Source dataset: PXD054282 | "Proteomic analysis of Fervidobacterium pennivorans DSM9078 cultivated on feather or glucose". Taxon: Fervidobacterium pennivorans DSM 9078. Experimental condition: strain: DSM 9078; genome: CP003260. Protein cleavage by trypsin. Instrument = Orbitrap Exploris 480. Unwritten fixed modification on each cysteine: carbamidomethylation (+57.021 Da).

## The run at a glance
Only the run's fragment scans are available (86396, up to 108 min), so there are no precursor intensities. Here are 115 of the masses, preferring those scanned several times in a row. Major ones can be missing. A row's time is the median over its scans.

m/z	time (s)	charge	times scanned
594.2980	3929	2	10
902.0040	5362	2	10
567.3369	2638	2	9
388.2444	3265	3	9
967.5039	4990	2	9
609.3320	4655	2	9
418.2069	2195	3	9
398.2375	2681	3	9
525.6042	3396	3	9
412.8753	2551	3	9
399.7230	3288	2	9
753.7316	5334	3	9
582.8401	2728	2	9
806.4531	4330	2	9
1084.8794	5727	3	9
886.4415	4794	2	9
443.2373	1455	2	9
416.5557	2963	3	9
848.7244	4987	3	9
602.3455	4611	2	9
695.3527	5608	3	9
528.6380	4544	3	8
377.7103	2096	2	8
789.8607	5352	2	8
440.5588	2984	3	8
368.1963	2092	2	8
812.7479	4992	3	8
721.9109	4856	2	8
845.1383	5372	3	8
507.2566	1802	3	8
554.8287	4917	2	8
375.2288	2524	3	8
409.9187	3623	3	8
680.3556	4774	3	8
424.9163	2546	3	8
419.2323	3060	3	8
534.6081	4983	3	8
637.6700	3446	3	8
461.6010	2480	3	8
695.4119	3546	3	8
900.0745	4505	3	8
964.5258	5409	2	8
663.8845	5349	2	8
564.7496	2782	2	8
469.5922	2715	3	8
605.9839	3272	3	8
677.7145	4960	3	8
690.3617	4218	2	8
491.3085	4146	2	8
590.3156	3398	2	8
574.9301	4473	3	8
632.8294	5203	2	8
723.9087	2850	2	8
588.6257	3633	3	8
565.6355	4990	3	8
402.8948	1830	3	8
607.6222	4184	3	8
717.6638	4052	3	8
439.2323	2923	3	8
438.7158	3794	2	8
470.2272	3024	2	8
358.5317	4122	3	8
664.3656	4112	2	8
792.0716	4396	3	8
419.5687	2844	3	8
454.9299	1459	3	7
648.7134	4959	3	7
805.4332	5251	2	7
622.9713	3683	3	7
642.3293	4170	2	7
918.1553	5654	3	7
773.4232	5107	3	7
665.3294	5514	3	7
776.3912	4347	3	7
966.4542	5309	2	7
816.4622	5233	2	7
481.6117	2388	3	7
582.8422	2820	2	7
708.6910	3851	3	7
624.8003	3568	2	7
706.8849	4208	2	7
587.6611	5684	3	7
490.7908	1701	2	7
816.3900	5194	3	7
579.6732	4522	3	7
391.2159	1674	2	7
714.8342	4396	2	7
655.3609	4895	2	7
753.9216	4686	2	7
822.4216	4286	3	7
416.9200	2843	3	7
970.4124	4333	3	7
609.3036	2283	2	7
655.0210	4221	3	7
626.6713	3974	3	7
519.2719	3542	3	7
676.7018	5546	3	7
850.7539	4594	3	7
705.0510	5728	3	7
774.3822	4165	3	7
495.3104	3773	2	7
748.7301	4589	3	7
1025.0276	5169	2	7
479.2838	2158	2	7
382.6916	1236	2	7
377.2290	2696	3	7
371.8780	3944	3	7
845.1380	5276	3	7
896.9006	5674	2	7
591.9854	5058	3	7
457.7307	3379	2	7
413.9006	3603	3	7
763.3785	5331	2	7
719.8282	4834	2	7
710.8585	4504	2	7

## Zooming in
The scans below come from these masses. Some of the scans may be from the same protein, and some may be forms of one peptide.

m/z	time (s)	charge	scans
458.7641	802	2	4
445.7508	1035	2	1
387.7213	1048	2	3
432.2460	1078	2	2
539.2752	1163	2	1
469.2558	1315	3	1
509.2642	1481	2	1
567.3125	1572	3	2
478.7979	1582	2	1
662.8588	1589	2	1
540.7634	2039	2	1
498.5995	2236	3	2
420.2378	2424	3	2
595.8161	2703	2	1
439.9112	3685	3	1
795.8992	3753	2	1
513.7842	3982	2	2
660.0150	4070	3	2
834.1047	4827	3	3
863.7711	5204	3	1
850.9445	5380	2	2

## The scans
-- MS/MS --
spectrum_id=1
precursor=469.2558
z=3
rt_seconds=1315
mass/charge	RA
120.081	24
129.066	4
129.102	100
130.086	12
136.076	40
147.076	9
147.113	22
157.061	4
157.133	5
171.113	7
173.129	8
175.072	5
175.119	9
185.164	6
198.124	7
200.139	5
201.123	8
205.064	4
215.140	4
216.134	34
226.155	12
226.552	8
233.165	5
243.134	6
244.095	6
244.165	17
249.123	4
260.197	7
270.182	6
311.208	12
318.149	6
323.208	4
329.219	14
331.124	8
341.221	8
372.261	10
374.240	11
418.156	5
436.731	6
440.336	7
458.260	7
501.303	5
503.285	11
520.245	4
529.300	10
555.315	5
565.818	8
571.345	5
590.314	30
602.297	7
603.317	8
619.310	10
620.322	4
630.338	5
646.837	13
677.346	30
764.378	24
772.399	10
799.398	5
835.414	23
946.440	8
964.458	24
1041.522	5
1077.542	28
Marked peaks: y1+ +K 147.113; y2+ +I 260.197; y3+ +N 374.240; y4+ +E 503.285; y5+ +S 590.314; y6+ +S 677.346; y7+ +S 764.378; y8+ +A 835.414; y9+ +E 964.458; y10+ +L 1077.542; y11++ +K 603.317; y12++ +S 646.837; b2+ +IS 201.123; b3+ +K 329.219; b5+ +LE 571.345; y1-H2O+ 129.102; y1-NH3+ 130.086; y9-H2O+ 946.440; b3-H2O+ 311.208; a2+ 173.129; internal-SEN 331.124; internal-SSEN 418.156; internal-SKLE 458.260
Peptide: ISKLEASSSENIK, firm
Source protein: S-layer protein (Ferpe_0779, H9UBK3)

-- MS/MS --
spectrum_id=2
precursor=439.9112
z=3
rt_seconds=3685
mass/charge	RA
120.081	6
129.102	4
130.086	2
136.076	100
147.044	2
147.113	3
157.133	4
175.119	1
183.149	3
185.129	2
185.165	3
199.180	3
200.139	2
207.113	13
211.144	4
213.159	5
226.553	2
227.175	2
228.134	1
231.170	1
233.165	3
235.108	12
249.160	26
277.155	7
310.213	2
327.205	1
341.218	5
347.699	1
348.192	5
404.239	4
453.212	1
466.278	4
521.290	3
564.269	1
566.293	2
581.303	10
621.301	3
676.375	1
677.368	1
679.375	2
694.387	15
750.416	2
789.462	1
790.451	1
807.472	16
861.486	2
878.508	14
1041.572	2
Marked peaks: y1+ +K 147.113; y3+ +RY 466.278; y4+ +D 581.303; y5+ +I 694.387; y5++ 347.699; y6+ +L 807.472; y6++ 404.239; y7+ +A 878.508; y8+ +Y 1041.572; y8++ 521.290; b2+ +YL 277.155; y1-H2O+ 129.102; y1-NH3+ 130.086; y5-H2O+ 676.375; y6-H2O+ 789.462; y6-NH3+ 790.451; y7-NH3+ 861.486; a2+ 249.160; internal-AL-CO 157.133; internal-AL 185.129; internal-LI-CO 199.180; internal-YA-CO 207.113; internal-LI 227.175; internal-YA 235.108; internal-LYA 348.192; imm(Y) 136.076
Peptide: YLYALIDRYK, firm
Source protein: S-layer protein (Ferpe_0779, H9UBK3)

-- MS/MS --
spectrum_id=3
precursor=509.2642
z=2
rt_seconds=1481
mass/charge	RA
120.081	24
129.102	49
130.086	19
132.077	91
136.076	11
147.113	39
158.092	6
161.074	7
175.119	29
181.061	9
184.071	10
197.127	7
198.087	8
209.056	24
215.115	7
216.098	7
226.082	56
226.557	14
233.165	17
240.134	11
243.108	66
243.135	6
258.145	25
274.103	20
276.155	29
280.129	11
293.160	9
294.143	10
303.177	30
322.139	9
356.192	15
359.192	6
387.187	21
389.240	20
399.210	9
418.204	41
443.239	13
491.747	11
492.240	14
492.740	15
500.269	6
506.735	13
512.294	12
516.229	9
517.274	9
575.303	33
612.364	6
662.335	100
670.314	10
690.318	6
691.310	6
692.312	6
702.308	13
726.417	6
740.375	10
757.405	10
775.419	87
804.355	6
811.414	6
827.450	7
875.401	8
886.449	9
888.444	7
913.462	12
Marked peaks: y1+ +K 147.113; y2+ +E 276.155; y3+ +I 389.240; y5+ +GE 575.303; y6+ +S 662.335; y7+ +L 775.419; b2+ +NQ 243.108; b3+ +L 356.192; y1-H2O+ 129.102; y1-NH3+ 130.086; y2-H2O+ 258.145; y4-H2O+ 500.269; y7-H2O+ 757.405; y8-NH3+ 886.449; y8-H2O++ 443.239; b2-NH3+ 226.082; a2+ 215.115; internal-EI 243.135; internal-SGE 274.103; internal-LSGE 387.187
Peptide: NQLSGEIEK, firm
Source protein: S-layer protein (Ferpe_0779, H9UBK3)

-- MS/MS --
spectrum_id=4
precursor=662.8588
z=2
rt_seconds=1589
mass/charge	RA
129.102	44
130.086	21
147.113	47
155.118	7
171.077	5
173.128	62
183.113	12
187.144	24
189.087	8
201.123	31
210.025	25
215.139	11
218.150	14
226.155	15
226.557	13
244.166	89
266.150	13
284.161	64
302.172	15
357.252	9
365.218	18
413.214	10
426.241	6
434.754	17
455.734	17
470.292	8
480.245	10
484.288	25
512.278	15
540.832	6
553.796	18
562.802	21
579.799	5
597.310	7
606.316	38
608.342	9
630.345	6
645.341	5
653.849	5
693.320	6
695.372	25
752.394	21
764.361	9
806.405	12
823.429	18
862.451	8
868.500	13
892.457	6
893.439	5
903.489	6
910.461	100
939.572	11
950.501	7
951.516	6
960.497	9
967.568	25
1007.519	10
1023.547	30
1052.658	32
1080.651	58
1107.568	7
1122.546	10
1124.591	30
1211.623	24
Marked peaks: y1+ +K 147.113; y2+ +A 218.150; y3+ +F 365.218; y4+ +D 480.245; y5+ +K 608.342; y6+ +S 695.372; y7+ +Q 823.429; y8+ +S 910.461; y8++ 455.734; y9+ +L 1023.547; y9++ 512.278; y10+ +T 1124.591; y10++ 562.802; y11+ +S 1211.623; y11++ 606.316; b2+ +IS 201.123; b3+ +T 302.172; b6+ +LSQ 630.345; b9+ +SKD 960.497; b10+ +F 1107.568; y1-H2O+ 129.102; y1-NH3+ 130.086; y7-NH3+ 806.405; y8-H2O+ 892.457; y8-NH3+ 893.439; y10-H2O++ 553.796; y11-H2O++ 597.310; b2-H2O+ 183.113; b3-H2O+ 284.161; a2+ 173.128; precursor-H2O++ 653.849; internal-ST-H2O 171.077; internal-TL-CO 187.144; internal-ST 189.087; internal-TL 215.139
Peptide: ISTLSQSKDFAK, firm
Source protein: S-layer protein (Ferpe_0779, H9UBK3)

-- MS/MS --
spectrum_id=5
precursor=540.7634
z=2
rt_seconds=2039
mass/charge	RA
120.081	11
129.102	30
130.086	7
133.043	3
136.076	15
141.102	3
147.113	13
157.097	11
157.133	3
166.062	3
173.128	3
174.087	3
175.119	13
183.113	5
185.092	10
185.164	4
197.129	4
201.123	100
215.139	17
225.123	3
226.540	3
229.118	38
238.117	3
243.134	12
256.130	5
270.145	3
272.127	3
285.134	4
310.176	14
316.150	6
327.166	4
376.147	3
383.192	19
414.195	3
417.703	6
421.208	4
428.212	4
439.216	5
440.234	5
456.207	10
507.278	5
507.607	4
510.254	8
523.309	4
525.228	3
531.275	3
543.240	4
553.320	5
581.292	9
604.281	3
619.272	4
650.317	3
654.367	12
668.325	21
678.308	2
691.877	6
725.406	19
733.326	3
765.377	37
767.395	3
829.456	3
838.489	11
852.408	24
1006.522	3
Marked peaks: y1+ +K 147.113; y2+ +Y 310.176; y3+ +E 439.216; y4+ +A 510.254; y5+ +A 581.292; y6+ +S 668.325; y7+ +P 765.377; y7++ 383.192; y8+ +S 852.408; b2+ +DL 229.118; b3+ +S 316.150; y1-H2O+ 129.102; y1-NH3+ 130.086; y3-H2O+ 421.208; y6-H2O+ 650.317; y8-H2O++ 417.703; a2+ 201.123; internal-SP-CO 157.097; internal-SP 185.092; internal-PSA-H2O 238.117; internal-PSA 256.130; internal-SPS 272.127; internal-PSAA 327.166; internal-PSAAE 456.207; internal-PSAAEY 619.272; imm(Y) 136.076
Peptide: DLSPSAAEYK, firm
Source protein: S-layer protein (Ferpe_0779, H9UBK3)

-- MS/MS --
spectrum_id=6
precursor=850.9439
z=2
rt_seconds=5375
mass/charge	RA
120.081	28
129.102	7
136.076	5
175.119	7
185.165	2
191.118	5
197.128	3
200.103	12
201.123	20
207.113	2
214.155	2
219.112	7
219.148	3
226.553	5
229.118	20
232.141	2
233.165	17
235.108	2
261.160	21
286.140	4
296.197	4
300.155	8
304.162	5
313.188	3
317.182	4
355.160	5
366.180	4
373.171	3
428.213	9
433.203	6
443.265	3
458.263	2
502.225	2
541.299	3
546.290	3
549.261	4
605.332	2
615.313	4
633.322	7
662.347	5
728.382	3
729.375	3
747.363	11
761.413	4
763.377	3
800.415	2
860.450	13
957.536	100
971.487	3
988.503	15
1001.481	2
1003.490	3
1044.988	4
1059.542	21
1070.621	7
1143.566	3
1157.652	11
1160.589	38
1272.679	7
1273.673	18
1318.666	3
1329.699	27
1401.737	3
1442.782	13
Marked peaks: y1+ +R 175.119; y2+ +E 304.162; y3+ +E 433.203; y4+ +L 546.290; y5+ +S 633.322; y6+ +N 747.363; y7+ +I 860.450; y8+ +Q 988.503; y9+ +A 1059.542; y10+ +T 1160.589; y11+ +L 1273.673; y12+ +Q 1401.737; b2+ +DI 229.118; b3+ +A 300.155; b4+ +Q 428.213; b5+ +L 541.299; y5-H2O+ 615.313; y8-NH3+ 971.487; y10-NH3+ 1143.566; y13-NH3++ 728.382; a2+ 201.123; internal-IAQ 313.188
Peptide: DIAQLTAQINSLEER, firm
Source protein: S-layer protein (Ferpe_0779, H9UBK3)

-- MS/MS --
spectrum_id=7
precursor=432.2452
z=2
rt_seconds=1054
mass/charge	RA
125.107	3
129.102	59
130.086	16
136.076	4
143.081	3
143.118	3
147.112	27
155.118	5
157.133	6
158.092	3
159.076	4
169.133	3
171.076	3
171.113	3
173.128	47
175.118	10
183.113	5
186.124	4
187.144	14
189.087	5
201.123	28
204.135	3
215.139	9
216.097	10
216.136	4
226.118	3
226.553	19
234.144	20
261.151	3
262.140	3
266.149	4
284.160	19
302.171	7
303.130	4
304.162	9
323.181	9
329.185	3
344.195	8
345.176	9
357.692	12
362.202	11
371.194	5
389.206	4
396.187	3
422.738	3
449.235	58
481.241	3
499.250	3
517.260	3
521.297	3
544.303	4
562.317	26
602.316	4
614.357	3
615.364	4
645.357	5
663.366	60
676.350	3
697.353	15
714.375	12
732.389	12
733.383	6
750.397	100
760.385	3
Against scan 4, the neutral mass is about 461.23 Da lighter. The peaks in common include scan 4's b2+, b3+ and y1+. Shifted by that mass: that scan's y6+ to 234.144 (y2+ here), y7+ to 362.202 (y3+ here), y8+ to 449.235 (y4+ here), y9+ to 562.317 (y5+ here), y10+ to 663.366 (y6+ here).
Marked peaks: y1+ +K 147.112; y2+ +S 234.144; y3+ +Q 362.202; y4+ +S 449.235; y5+ +L 562.317; y6+ +T 663.366; y7+ +S 750.397; b2+ +IS 201.123; b3+ +T 302.171; y1-H2O+ 129.102; y1-NH3+ 130.086; y2-H2O+ 216.136; y3-H2O+ 344.195; y3-NH3+ 345.176; y5-H2O+ 544.303; y6-H2O+ 645.357; y6-H2O++ 323.181; y7-H2O+ 732.389; b2-H2O+ 183.113; b3-H2O+ 284.160; a2+ 173.128; internal-ST-H2O 171.076; internal-TL-CO 187.144; internal-ST 189.087; internal-TL 215.139; internal-SQ 216.097; internal-SQS 303.130
Peptide: ISTLSQSK, firm
Source protein: S-layer protein (Ferpe_0779, H9UBK3)

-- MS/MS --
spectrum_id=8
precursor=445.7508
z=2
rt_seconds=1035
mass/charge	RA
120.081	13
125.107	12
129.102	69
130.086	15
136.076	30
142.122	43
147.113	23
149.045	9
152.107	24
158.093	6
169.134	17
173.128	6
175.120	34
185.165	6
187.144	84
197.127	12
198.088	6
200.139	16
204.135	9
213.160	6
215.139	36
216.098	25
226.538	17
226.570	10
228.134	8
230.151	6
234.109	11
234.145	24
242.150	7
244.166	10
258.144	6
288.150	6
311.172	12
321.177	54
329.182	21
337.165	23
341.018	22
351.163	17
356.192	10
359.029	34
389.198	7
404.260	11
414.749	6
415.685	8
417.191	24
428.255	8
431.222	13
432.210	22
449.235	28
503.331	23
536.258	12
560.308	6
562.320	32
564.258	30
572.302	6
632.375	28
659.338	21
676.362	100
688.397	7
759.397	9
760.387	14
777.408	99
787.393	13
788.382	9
Marked peaks: y1+ +K 147.113; y2+ +S 234.145; y3+ +S 321.177; y4+ +Q 449.235; y5+ +L 562.320; y6+ +N 676.362; y7+ +T 777.408; b2+ +LT 215.139; b3+ +N 329.182; y1-H2O+ 129.102; y1-NH3+ 130.086; y4-H2O+ 431.222; y4-NH3+ 432.210; y6-NH3+ 659.338; y7-H2O+ 759.397; y7-NH3+ 760.387; b2-H2O+ 197.127; b3-H2O+ 311.172; a2+ 187.144; internal-TN-H2O 198.088; internal-NL-CO 200.139; internal-TN 216.098; internal-NL 228.134; internal-LQ 242.150; internal-NLQ 356.192
Peptide: LTNLQSSK, firm
Source protein: S-layer protein (Ferpe_0779, H9UBK3)
Probable second peptide in the scan: RMEFHEVTKR/3 at m/z 444.90, with y1+ 175.120; b2+ 288.150; y3+ 404.260; b3+ 417.191; y4+ 503.331; b4+ 564.258; y5+ 632.375

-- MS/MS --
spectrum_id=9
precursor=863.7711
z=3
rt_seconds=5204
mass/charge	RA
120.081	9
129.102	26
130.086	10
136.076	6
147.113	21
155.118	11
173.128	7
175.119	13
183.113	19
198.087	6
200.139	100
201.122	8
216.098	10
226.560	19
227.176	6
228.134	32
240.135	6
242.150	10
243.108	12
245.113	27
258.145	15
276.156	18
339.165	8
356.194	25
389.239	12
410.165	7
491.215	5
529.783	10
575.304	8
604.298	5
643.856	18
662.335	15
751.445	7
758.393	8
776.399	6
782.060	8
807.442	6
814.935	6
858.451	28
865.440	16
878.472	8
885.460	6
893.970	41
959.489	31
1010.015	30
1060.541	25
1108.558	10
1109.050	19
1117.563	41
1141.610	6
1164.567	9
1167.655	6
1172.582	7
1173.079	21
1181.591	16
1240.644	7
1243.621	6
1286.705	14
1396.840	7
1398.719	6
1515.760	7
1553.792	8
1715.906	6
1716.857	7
Against scan 3, this peptide measures about 1571.78 Da heavier. Recurring here: scan 3's y1+, y2+, y3+, y5+ and y6+.
Marked peaks: y1+ +K 147.113; y2+ +E 276.156; y3+ +I 389.239; y5+ +GE 575.304; y6+ +S 662.335; y11+ 1286.705; y11++ 643.856; y13++ +ND 758.393; y14++ +I 814.935; y15+ +S 1715.906; y15++ 858.451; y16++ +A 893.970; y17++ +M 959.489; y18++ +T 1010.015; y19++ +T 1060.541; y20++ +N 1117.563; y21++ +Q 1181.591; b2+ +NL 228.134; b3+ +Q 356.194; y1-H2O+ 129.102; y1-NH3+ 130.086; y2-H2O+ 258.145; y8-H2O+ 885.460; y20-H2O++ 1108.558; y20-NH3++ 1109.050; y21-H2O++ 1172.582; y21-NH3++ 1173.079; b3-NH3+ 339.165; a2+ 200.139; internal-SI-CO 173.128; internal-SI-H2O 183.113; internal-NT-H2O 198.087; internal-SI 201.122; internal-NT 216.098; internal-LQ 242.150; internal-QN 243.108
Peptide: NLQNTTMASINDLRNQLSGEIEK, firm
Source protein: S-layer protein (Ferpe_0779, H9UBK3)

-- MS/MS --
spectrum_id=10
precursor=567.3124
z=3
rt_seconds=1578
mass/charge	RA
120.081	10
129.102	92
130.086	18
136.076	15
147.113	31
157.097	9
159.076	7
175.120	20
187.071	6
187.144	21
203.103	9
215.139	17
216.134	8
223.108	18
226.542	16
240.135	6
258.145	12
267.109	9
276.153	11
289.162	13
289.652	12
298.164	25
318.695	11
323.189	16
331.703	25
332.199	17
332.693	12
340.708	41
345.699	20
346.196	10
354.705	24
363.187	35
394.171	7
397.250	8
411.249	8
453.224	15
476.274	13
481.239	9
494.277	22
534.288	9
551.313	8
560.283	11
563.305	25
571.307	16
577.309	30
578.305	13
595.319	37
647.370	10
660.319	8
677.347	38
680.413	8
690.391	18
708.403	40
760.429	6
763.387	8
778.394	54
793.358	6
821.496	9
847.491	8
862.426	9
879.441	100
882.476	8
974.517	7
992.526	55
Marked peaks: y1+ +K 147.113; y2+ +E 276.153; y3+ +S 363.187; y4+ +L 476.274; y5+ +S 563.305; y6+ +N 677.347; y7+ +T 778.394; y8+ +T 879.441; y9+ +I 992.526; b4+ 494.277; b5+ +T 595.319; b5++ 298.164; b6+ +I 708.403; b6++ 354.705; b7+ +I 821.496; b7++ 411.249; y1-H2O+ 129.102; y1-NH3+ 130.086; y2-H2O+ 258.145; y6-NH3+ 660.319; y8-NH3+ 862.426; y9-H2O+ 974.517; b5-H2O+ 577.309; b5-H2O++ 289.162; b5-NH3++ 289.652; b6-H2O+ 690.391; b6-H2O++ 345.699; b6-NH3++ 346.196; a6+ 680.413; internal-TI-CO 187.144; internal-TT 203.103; internal-TI 215.139; internal-EH 267.109; internal-EHTI 481.239
Peptide: KVEHTIITTNSLSEK, firm
Source protein: S-layer protein (Ferpe_0779, H9UBK3)

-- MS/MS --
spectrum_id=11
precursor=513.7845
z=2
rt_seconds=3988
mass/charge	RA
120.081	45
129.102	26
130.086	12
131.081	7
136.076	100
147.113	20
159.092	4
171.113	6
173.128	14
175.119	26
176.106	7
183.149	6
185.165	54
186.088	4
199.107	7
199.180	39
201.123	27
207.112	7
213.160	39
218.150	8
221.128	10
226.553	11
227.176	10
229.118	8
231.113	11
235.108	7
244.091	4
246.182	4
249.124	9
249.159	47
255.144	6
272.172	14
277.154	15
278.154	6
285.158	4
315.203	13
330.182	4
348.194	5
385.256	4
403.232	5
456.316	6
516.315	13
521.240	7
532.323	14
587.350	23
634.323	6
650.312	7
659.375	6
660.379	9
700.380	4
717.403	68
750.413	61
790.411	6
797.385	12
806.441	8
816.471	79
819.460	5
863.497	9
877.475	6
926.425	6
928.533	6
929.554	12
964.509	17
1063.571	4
Against scan 2, this peptide measures about 291.16 Da lighter. Recurring here: that scan's b2+. Shifted by that mass: scan 2's y3+ to 175.119 (y1+ here), y5+ to 403.232 (y3+ here), y6+ to 516.315 (y4+ here), y7+ to 587.350 (y5+ here), y8+ to 750.413 (y6+ here).
Marked peaks: y1+ +R 175.119; y3+ +ID 403.232; y4+ +L 516.315; y5+ +A 587.350; y6+ +Y 750.413; y7+ +L 863.497; b2+ +YL 277.154; a2+ 249.159; internal-LYA 348.194; imm(Y) 136.076
Peptide: YLYALIDR, fair; or YLYAIIDR, speculative
Source protein: S-layer protein (Ferpe_0779, H9UBK3)
Probable second peptide in the scan: LLFTVSAFSKEPAK/3 at m/z 513.29, with y1+ 147.113; y2+ 218.150; b2+ 227.176; y3+ 315.203; y6+ 659.375; y7+ 806.441; y8+ 877.475; y9+ 964.509; y10+ 1063.571

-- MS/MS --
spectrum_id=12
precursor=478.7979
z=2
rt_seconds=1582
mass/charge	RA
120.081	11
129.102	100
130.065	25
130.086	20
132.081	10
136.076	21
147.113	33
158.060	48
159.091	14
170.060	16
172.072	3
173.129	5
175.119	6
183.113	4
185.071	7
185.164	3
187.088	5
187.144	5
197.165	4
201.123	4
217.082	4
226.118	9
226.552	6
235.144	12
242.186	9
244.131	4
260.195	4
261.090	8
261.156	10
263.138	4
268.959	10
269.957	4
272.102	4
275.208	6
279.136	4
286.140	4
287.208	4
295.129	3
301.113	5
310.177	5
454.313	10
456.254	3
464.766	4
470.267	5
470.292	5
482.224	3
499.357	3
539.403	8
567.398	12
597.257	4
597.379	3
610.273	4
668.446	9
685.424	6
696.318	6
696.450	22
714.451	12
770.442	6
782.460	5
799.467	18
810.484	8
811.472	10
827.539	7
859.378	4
Marked peaks: y1+ +K 147.113; y2+ +N 261.156; b4+ 454.313; b5+ +I 567.398; b7+ +EN 810.484; y1-H2O+ 129.102; y1-NH3+ 130.086; y2-NH3+ 244.131; a5+ 539.403
Peptide: RLLAIENK, good
Source protein: S-layer protein (Ferpe_0779, H9UBK3)

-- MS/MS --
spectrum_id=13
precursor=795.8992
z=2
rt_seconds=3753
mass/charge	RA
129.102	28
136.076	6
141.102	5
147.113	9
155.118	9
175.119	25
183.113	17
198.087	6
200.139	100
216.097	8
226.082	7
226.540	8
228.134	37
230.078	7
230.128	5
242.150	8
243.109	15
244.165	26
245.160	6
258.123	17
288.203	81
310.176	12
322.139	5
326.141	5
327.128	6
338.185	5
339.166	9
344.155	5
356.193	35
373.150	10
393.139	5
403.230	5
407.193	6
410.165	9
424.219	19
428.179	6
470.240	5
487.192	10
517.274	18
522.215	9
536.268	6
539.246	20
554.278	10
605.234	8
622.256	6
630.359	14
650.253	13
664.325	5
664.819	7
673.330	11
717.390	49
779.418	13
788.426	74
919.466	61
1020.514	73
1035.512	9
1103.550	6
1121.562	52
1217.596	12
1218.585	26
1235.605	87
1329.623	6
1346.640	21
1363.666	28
Against scan 9, the neutral mass is about 998.51 Da lighter. The peaks in common include scan 9's b2+ and b3+. Moved by the same mass: that scan's y11+ to 288.203 (y2+ here), y15+ to 717.390 (y6+ here).
Marked peaks: y1+ +R 175.119; y2+ +L 288.203; y3+ +D 403.230; y4+ +N 517.274; y5+ +I 630.359; y6+ +S 717.390; y7+ +A 788.426; y8+ +M 919.466; y9+ +T 1020.514; y10+ +T 1121.562; y11+ +N 1235.605; y12+ +Q 1363.666; b2+ +NL 228.134; b3+ +Q 356.193; b4+ +N 470.240; y10-H2O+ 1103.550; y11-H2O+ 1217.596; y11-NH3+ 1218.585; y12-NH3+ 1346.640; y12-H2O++ 673.330; b3-H2O+ 338.185; b3-NH3+ 339.166; a2+ 200.139; internal-NT-H2O 198.087; internal-NT 216.097; internal-ND 230.078; internal-LQ 242.150; internal-QN 243.109; internal-QNT 344.155
Peptide: NLQNTTMASINDLR, firm
Source protein: S-layer protein (Ferpe_0779, H9UBK3)

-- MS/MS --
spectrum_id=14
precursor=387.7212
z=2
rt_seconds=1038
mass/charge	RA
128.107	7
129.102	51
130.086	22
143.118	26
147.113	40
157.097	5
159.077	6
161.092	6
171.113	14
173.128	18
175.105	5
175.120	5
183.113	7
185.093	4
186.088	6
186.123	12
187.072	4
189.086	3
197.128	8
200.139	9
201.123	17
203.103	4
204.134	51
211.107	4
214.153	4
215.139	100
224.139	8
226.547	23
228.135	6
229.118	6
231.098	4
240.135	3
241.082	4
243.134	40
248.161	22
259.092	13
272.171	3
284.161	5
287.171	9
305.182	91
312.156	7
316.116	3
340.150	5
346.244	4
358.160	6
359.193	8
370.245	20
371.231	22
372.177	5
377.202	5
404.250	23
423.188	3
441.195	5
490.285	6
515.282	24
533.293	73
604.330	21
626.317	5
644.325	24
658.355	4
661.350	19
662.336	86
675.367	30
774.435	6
Marked peaks: y1+ +K 147.113; y2+ +T 248.161; y3+ +E 377.202; y4+ +L 490.285; y5+ +N 604.330; y6+ +A 675.367; b2+ +VA 171.113; y1-H2O+ 129.102; y1-NH3+ 130.086; y3-H2O+ 359.193; a2+ 143.118; precursor+ 774.435
Peptide: VANLETK, firm
Source protein: S-layer protein (Ferpe_0779, H9UBK3)

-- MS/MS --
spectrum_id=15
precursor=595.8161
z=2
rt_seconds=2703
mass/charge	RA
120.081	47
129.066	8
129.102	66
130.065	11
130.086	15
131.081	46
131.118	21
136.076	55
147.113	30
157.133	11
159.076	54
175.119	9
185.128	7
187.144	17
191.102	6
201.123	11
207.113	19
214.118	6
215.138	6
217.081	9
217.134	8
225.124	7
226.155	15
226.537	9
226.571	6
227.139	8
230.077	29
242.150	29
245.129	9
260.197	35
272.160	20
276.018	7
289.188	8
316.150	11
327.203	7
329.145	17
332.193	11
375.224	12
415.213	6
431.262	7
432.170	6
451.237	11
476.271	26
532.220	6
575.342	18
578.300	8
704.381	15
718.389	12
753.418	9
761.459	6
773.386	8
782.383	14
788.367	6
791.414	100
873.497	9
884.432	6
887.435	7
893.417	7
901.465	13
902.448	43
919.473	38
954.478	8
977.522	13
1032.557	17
Marked peaks: y1+ +K 147.113; y2+ +L 260.197; y3+ +D 375.224; y4+ +T 476.271; y5+ +V 575.342; y6+ +E 704.381; y7+ +S 791.414; y8+ +Q 919.473; y9+ +L 1032.557; b2+ +SA 159.076; b3+ +L 272.160; y1-H2O+ 129.102; y1-NH3+ 130.086; y8-H2O+ 901.465; y8-NH3+ 902.448; y8-H2O++ 451.237; a2+ 131.081; internal-AL-CO 157.133; internal-AL 185.128; internal-VT 201.123; internal-SE 217.081; internal-LQ 242.150; internal-SEV 316.150
Peptide: SALQSEVTDLK, firm
Source protein: S-layer protein (Ferpe_0779, H9UBK3)

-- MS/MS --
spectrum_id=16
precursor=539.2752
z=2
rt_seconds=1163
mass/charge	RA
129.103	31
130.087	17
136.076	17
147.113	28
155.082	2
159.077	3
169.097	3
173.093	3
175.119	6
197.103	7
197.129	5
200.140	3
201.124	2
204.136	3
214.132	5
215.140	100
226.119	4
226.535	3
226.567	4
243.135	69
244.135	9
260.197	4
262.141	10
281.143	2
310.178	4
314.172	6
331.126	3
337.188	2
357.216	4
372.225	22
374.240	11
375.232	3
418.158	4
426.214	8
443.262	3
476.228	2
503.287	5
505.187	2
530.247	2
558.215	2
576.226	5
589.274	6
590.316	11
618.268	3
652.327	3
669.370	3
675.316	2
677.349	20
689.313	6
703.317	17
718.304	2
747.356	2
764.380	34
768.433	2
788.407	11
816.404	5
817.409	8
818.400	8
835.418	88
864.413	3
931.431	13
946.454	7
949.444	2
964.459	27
Relative to scan 1, this peptide measures about 328.21 Da lighter. Shared peaks include scan 1's y2+, y3+, y4+, y5+, y6+, y7+, y8+ and y9+. Moved by the same mass: that scan's b5+ to 243.135 (b2+ here).
Marked peaks: y1+ +K 147.113; y2+ +I 260.197; y3+ +N 374.240; y4+ +E 503.287; y5+ +S 590.316; y6+ +S 677.349; y7+ +S 764.380; y8+ +A 835.418; y9+ +E 964.459; b2+ +LE 243.135; b3+ +A 314.172; b9+ 931.431; y1-H2O+ 129.103; y1-NH3+ 130.087; y3-NH3+ 357.216; y7-NH3+ 747.356; y8-H2O+ 817.409; y9-H2O+ 946.454; a2+ 215.140; internal-AS 159.077; internal-SEN 331.126; internal-SSEN 418.158; b2+ isotope 244.135
Peptide: LEASSSENIK, firm
Source protein: S-layer protein (Ferpe_0779, H9UBK3)

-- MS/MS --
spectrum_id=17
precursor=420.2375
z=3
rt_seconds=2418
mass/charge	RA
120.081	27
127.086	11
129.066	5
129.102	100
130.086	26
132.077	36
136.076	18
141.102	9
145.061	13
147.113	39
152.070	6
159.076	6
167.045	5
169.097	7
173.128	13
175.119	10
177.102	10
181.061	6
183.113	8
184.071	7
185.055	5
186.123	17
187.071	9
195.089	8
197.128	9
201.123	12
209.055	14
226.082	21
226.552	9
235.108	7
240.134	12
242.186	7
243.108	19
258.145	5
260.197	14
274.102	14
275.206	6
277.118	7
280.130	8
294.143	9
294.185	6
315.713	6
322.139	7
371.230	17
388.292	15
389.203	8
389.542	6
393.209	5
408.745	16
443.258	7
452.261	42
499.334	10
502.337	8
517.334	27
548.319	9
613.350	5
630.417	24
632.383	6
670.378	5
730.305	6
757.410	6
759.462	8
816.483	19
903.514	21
Against scan 3, this peptide measures about 241.18 Da heavier. The peaks in common include scan 3's b2+ and y1+. Moved by the same mass: that scan's y2+ to 517.334 (y4+ here), y3+ to 630.417 (y5+ here), y5+ to 816.483 (y7+ here), y6+ to 903.514 (y8+ here).
Marked peaks: y1+ +K 147.113; y2+ +L 260.197; y3+ +K 388.292; y4+ +E 517.334; y5+ +I 630.417; y5++ 315.713; y6+ +E 759.462; y7+ +G 816.483; y7++ 408.745; y8+ +S 903.514; y8++ 452.261; b2+ +NQ 243.108; y1-H2O+ 129.102; y1-NH3+ 130.086; y2-H2O+ 242.186; y6-H2O++ 371.230; y8-H2O++ 443.258; b2-NH3+ 226.082; internal-LSG-H2O 240.134; internal-LSG 258.145; internal-SGE 274.102
Peptide: NQLSGEIEKLK, firm
Source protein: S-layer protein (Ferpe_0779, H9UBK3)

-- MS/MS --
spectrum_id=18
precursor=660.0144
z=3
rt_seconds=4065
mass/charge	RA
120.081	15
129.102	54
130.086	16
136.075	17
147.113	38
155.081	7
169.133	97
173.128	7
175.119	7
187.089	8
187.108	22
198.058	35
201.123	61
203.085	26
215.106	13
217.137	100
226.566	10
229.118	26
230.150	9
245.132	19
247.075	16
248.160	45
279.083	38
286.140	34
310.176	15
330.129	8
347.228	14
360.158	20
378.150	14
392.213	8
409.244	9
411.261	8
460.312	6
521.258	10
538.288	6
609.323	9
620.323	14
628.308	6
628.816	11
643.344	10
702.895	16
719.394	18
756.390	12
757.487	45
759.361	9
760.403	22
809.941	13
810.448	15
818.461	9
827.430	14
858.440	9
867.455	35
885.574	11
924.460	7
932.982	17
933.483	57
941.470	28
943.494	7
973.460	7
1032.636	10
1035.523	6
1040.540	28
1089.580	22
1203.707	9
Marked peaks: y1+ +K 147.113; y2+ +T 248.160; y3+ +V 347.228; y4+ +L 460.312; y7+ +PSL 757.487; y8+ +K 885.574; y9+ +F 1032.636; y11+ +GN 1203.707; y13++ +SN 702.895; y14++ +D 760.403; y15++ +V 809.941; y16++ +D 867.455; y17++ +M 932.982; b2+ +IM 245.132; b3+ +D 360.158; y1-H2O+ 129.102; y1-NH3+ 130.086; y2-H2O+ 230.150; y17-NH3++ 924.460; a2+ 217.137; internal-DVD 330.129; internal-PSLL 411.261; imm(F) 120.081; y15++ isotope 810.448
Peptide: IMDVDSNGNFKPSLLVTK, firm
Source protein: S-layer protein (Ferpe_0779, H9UBK3)
Probable second peptide in the scan: M(+15.99)MVNAFAEVYK/2 at m/z 659.81, with b2+ 279.083; y2+ 310.176; b3+ 378.150; y3+ 409.244; y4+ 538.288; y5+ 609.323; y6+ 756.390; y7+ 827.430; y8+ 941.470; y9+ 1040.540

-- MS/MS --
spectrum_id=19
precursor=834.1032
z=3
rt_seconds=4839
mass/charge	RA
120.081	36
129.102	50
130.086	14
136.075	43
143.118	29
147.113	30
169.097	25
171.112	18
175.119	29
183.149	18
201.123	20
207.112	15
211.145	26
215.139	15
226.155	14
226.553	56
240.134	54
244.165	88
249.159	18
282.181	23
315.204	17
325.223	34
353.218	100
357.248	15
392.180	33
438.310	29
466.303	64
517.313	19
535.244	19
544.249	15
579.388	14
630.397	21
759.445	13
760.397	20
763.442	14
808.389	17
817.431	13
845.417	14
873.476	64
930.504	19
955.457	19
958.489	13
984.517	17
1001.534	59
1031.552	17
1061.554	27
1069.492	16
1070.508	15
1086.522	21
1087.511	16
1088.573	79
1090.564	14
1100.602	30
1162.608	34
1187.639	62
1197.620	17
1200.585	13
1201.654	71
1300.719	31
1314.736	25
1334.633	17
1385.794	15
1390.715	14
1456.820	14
Marked peaks: y1+ +R 175.119; y5+ 517.313; y6+ +L 630.397; y7+ +E 759.445; y8+ +N 873.476; y9+ +Q 1001.534; y10+ +V 1100.602; y11+ +S 1187.639; y12+ +I 1300.719; b10+ 1087.511; b10++ 544.249; b11+ +I 1200.585; y9-NH3+ 984.517; b10-H2O+ 1069.492; b10-H2O++ 535.244
Peptide: STNPSKDQQTIISVQNELSALAR, good
Source protein: S-layer protein (Ferpe_0779, H9UBK3)
Probable second peptide in the scan: IPAAILGTSNCVLLPK/2 at m/z 833.98, with y1+ 147.113; b2+ 211.145; y2+ 244.165; b3+ 282.181; b4+ 353.218; y3+ 357.248; b5+ 466.303; b6+ 579.388; y8+ 930.504; y9+ 1031.552; y10+ 1088.573; y11+ 1201.654; y12+ 1314.736; y14+ 1456.820

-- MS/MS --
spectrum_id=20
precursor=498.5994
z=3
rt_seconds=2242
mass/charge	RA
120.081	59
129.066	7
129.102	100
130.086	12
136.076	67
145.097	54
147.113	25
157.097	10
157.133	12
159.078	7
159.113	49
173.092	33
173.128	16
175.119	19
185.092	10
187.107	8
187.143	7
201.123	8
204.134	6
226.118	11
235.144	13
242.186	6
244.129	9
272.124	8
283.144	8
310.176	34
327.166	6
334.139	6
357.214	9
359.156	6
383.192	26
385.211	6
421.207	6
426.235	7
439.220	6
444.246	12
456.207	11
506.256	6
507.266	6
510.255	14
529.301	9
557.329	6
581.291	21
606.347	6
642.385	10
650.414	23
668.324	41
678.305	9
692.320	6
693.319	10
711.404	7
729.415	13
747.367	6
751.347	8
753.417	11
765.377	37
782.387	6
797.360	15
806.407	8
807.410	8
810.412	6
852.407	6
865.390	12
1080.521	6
Against scan 5, the neutral mass is about 413.26 Da heavier. The peaks in common include scan 5's y2+, y3+, y4+, y5+, y6+, y7+, y7++ and y8+. Shifted by that mass: scan 5's b2+ to 642.385 (b6+ here), b3+ to 729.415 (b7+ here).
Marked peaks: y1+ +K 147.113; y2+ +Y 310.176; y3+ +E 439.220; y4+ +A 510.255; y5+ +A 581.291; y6+ +S 668.324; y7+ +P 765.377; y7++ 383.192; y8+ +S 852.407; y10+ +DL 1080.521; b2+ +TA 173.092; b5+ +IKD 529.301; b6+ +L 642.385; b7+ +S 729.415; y1-H2O+ 129.102; y1-NH3+ 130.086; y3-H2O+ 421.207; y7-H2O+ 747.367; b7-H2O+ 711.404; a2+ 145.097; internal-SP-CO 157.097; internal-SA 159.078; internal-LS-CO 173.128; internal-SP 185.092; internal-LS 201.123; internal-IK 242.186; internal-KD 244.129; internal-SPS 272.124; internal-PSAA 327.166; internal-IKD 357.214; internal-SAAE 359.156; internal-LSPS 385.211; internal-KDLS 444.246; internal-PSAAE 456.207; imm(Y) 136.076
Peptide: TAIKDLSPSAAEYK, firm
Source protein: S-layer protein (Ferpe_0779, H9UBK3)

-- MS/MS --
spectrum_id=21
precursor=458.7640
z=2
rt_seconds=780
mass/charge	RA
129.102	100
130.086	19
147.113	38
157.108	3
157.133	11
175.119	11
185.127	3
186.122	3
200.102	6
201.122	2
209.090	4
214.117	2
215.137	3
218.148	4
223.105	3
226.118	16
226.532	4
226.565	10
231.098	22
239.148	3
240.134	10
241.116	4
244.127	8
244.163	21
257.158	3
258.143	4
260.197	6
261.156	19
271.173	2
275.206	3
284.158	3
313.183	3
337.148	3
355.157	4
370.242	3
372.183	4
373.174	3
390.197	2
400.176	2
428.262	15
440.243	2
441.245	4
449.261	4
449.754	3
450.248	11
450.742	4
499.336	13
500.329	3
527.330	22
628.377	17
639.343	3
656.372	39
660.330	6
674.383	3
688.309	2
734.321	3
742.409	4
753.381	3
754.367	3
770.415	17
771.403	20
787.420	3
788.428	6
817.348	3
Marked peaks: y1+ +K 147.113; y2+ +N 261.156; y3+ +E 390.197; b4+ 428.262; b5+ +V 527.330; b6+ +E 656.372; b7+ +N 770.415; y1-H2O+ 129.102; y1-NH3+ 130.086; y2-NH3+ 244.127; y3-NH3+ 373.174; y7-H2O+ 742.409; b2-NH3+ 239.148; b6-NH3+ 639.343; b7-NH3+ 753.381; a5+ 499.336; a6+ 628.377; precursor-H2O++ 449.754; precursor-NH3++ 450.248
Peptide: RVTAVENK, fair
Source protein: S-layer protein (Ferpe_0779, H9UBK3), if the peptide is right

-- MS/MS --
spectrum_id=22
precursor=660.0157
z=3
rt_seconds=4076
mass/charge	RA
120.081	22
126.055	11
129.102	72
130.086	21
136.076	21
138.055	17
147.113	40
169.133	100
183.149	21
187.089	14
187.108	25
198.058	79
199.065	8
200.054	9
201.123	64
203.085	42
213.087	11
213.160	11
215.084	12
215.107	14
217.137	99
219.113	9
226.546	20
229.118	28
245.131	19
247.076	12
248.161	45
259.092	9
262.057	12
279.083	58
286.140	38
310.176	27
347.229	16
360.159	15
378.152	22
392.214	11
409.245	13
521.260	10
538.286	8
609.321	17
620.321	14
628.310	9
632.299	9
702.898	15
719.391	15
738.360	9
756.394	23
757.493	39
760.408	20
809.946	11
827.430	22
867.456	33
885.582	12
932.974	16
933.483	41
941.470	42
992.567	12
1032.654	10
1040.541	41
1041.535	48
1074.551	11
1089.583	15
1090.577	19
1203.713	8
The same precursor as scan 18 and at about the same time. The peaks in common include scan 18's y8+, y9+, y11+, y13++, y14++, y15++, y16++ and y17++.
Marked peaks: y1+ +K 147.113; y2+ +T 248.161; y3+ +V 347.229; y7+ 757.493; y8+ +K 885.582; y9+ +F 1032.654; y11+ +GN 1203.713; y13++ +SN 702.898; y14++ +D 760.408; y15++ +V 809.946; y16++ +D 867.456; y17++ +M 932.974; b2+ +IM 245.131; b3+ +D 360.159; y1-H2O+ 129.102; y1-NH3+ 130.086; a2+ 217.137; imm(F) 120.081
Peptide: IMDVDSNGNFKPSLLVTK, firm
Source protein: S-layer protein (Ferpe_0779, H9UBK3)
Probable second peptide in the scan: M(+15.99)MVNAFAEVYK/2 at m/z 659.81, with b2+ 279.083; y2+ 310.176; b3+ 378.152; y3+ 409.245; y4+ 538.286; y5+ 609.321; y6+ 756.394; y7+ 827.430; y8+ 941.470; y9+ 1040.541

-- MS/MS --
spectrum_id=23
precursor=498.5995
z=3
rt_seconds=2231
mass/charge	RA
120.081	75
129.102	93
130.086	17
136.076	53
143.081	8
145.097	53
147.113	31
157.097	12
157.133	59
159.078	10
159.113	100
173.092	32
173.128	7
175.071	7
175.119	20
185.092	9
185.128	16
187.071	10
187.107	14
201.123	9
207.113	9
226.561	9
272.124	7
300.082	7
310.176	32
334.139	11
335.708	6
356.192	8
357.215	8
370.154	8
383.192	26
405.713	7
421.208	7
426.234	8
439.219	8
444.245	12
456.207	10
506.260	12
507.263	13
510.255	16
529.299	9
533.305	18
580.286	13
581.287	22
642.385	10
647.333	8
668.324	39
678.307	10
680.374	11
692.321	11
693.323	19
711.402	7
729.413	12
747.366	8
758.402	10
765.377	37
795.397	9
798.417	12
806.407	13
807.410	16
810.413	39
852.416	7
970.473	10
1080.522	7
The same precursor as scan 20 and at about the same time. Recurring here: that scan's y3+, y4+, y5+, y6+, y7+, y7++, y8+ and y10+.
Marked peaks: y1+ +K 147.113; y2+ +Y 310.176; y3+ +E 439.219; y4+ +A 510.255; y5+ +A 581.287; y6+ +S 668.324; y7+ +P 765.377; y7++ 383.192; y8+ +S 852.416; y10+ +DL 1080.522; b2+ +TA 173.092; b5+ +IKD 529.299; b6+ +L 642.385; b7+ +S 729.413; y1-H2O+ 129.102; y1-NH3+ 130.086; y3-H2O+ 421.208; y7-H2O+ 747.366; b7-H2O+ 711.402; a2+ 145.097; internal-SPS 272.124; internal-IKD 357.215; internal-KDLS 444.245; internal-PSAAE 456.207; imm(Y) 136.076
Peptide: TAIKDLSPSAAEYK, firm
Source protein: S-layer protein (Ferpe_0779, H9UBK3)

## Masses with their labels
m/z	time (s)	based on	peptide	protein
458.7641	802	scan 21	RVTAVENK (uncertain)	S-layer protein (H9UBK3), if the peptide is right
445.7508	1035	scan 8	LTNLQSSK	S-layer protein (H9UBK3)
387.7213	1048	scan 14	VANLETK	S-layer protein (H9UBK3)
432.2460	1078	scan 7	ISTLSQSK	S-layer protein (H9UBK3)
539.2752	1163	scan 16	LEASSSENIK	S-layer protein (H9UBK3)
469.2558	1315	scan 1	ISKLEASSSENIK	S-layer protein (H9UBK3)
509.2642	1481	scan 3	NQLSGEIEK	S-layer protein (H9UBK3)
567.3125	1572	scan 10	KVEHTIITTNSLSEK	S-layer protein (H9UBK3)
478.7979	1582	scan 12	RLLAIENK	S-layer protein (H9UBK3)
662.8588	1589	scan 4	ISTLSQSKDFAK	S-layer protein (H9UBK3)
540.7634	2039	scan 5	DLSPSAAEYK	S-layer protein (H9UBK3)
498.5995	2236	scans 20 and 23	TAIKDLSPSAAEYK	S-layer protein (H9UBK3)
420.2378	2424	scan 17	NQLSGEIEKLK	S-layer protein (H9UBK3)
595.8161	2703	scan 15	SALQSEVTDLK	S-layer protein (H9UBK3)
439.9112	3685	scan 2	YLYALIDRYK	S-layer protein (H9UBK3)
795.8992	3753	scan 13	NLQNTTMASINDLR	S-layer protein (H9UBK3)
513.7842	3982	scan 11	YLYALIDR (I or L uncertain)	S-layer protein (H9UBK3)
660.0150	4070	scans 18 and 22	IMDVDSNGNFKPSLLVTK	S-layer protein (H9UBK3)
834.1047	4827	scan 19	STNPSKDQQTIISVQNELSALAR	S-layer protein (H9UBK3)
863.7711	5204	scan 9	NLQNTTMASINDLRNQLSGEIEK	S-layer protein (H9UBK3)
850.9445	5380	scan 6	DIAQLTAQINSLEER	S-layer protein (H9UBK3)

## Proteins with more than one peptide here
- Scans 1, 2, 3, 4, 5, 6, 7, 8, 9, 10, 11, 12, 13, 14, 15, 16, 17, 18, 19, 20, 22 and 23: 20 peptides of S-layer protein (Ferpe_0779, H9UBK3). These scans cover residues 29-42, 52-69, 75-92, 122-132, 134-171, 180-206 and 234-286 of its 425 residues. Scan 21 may belong here too.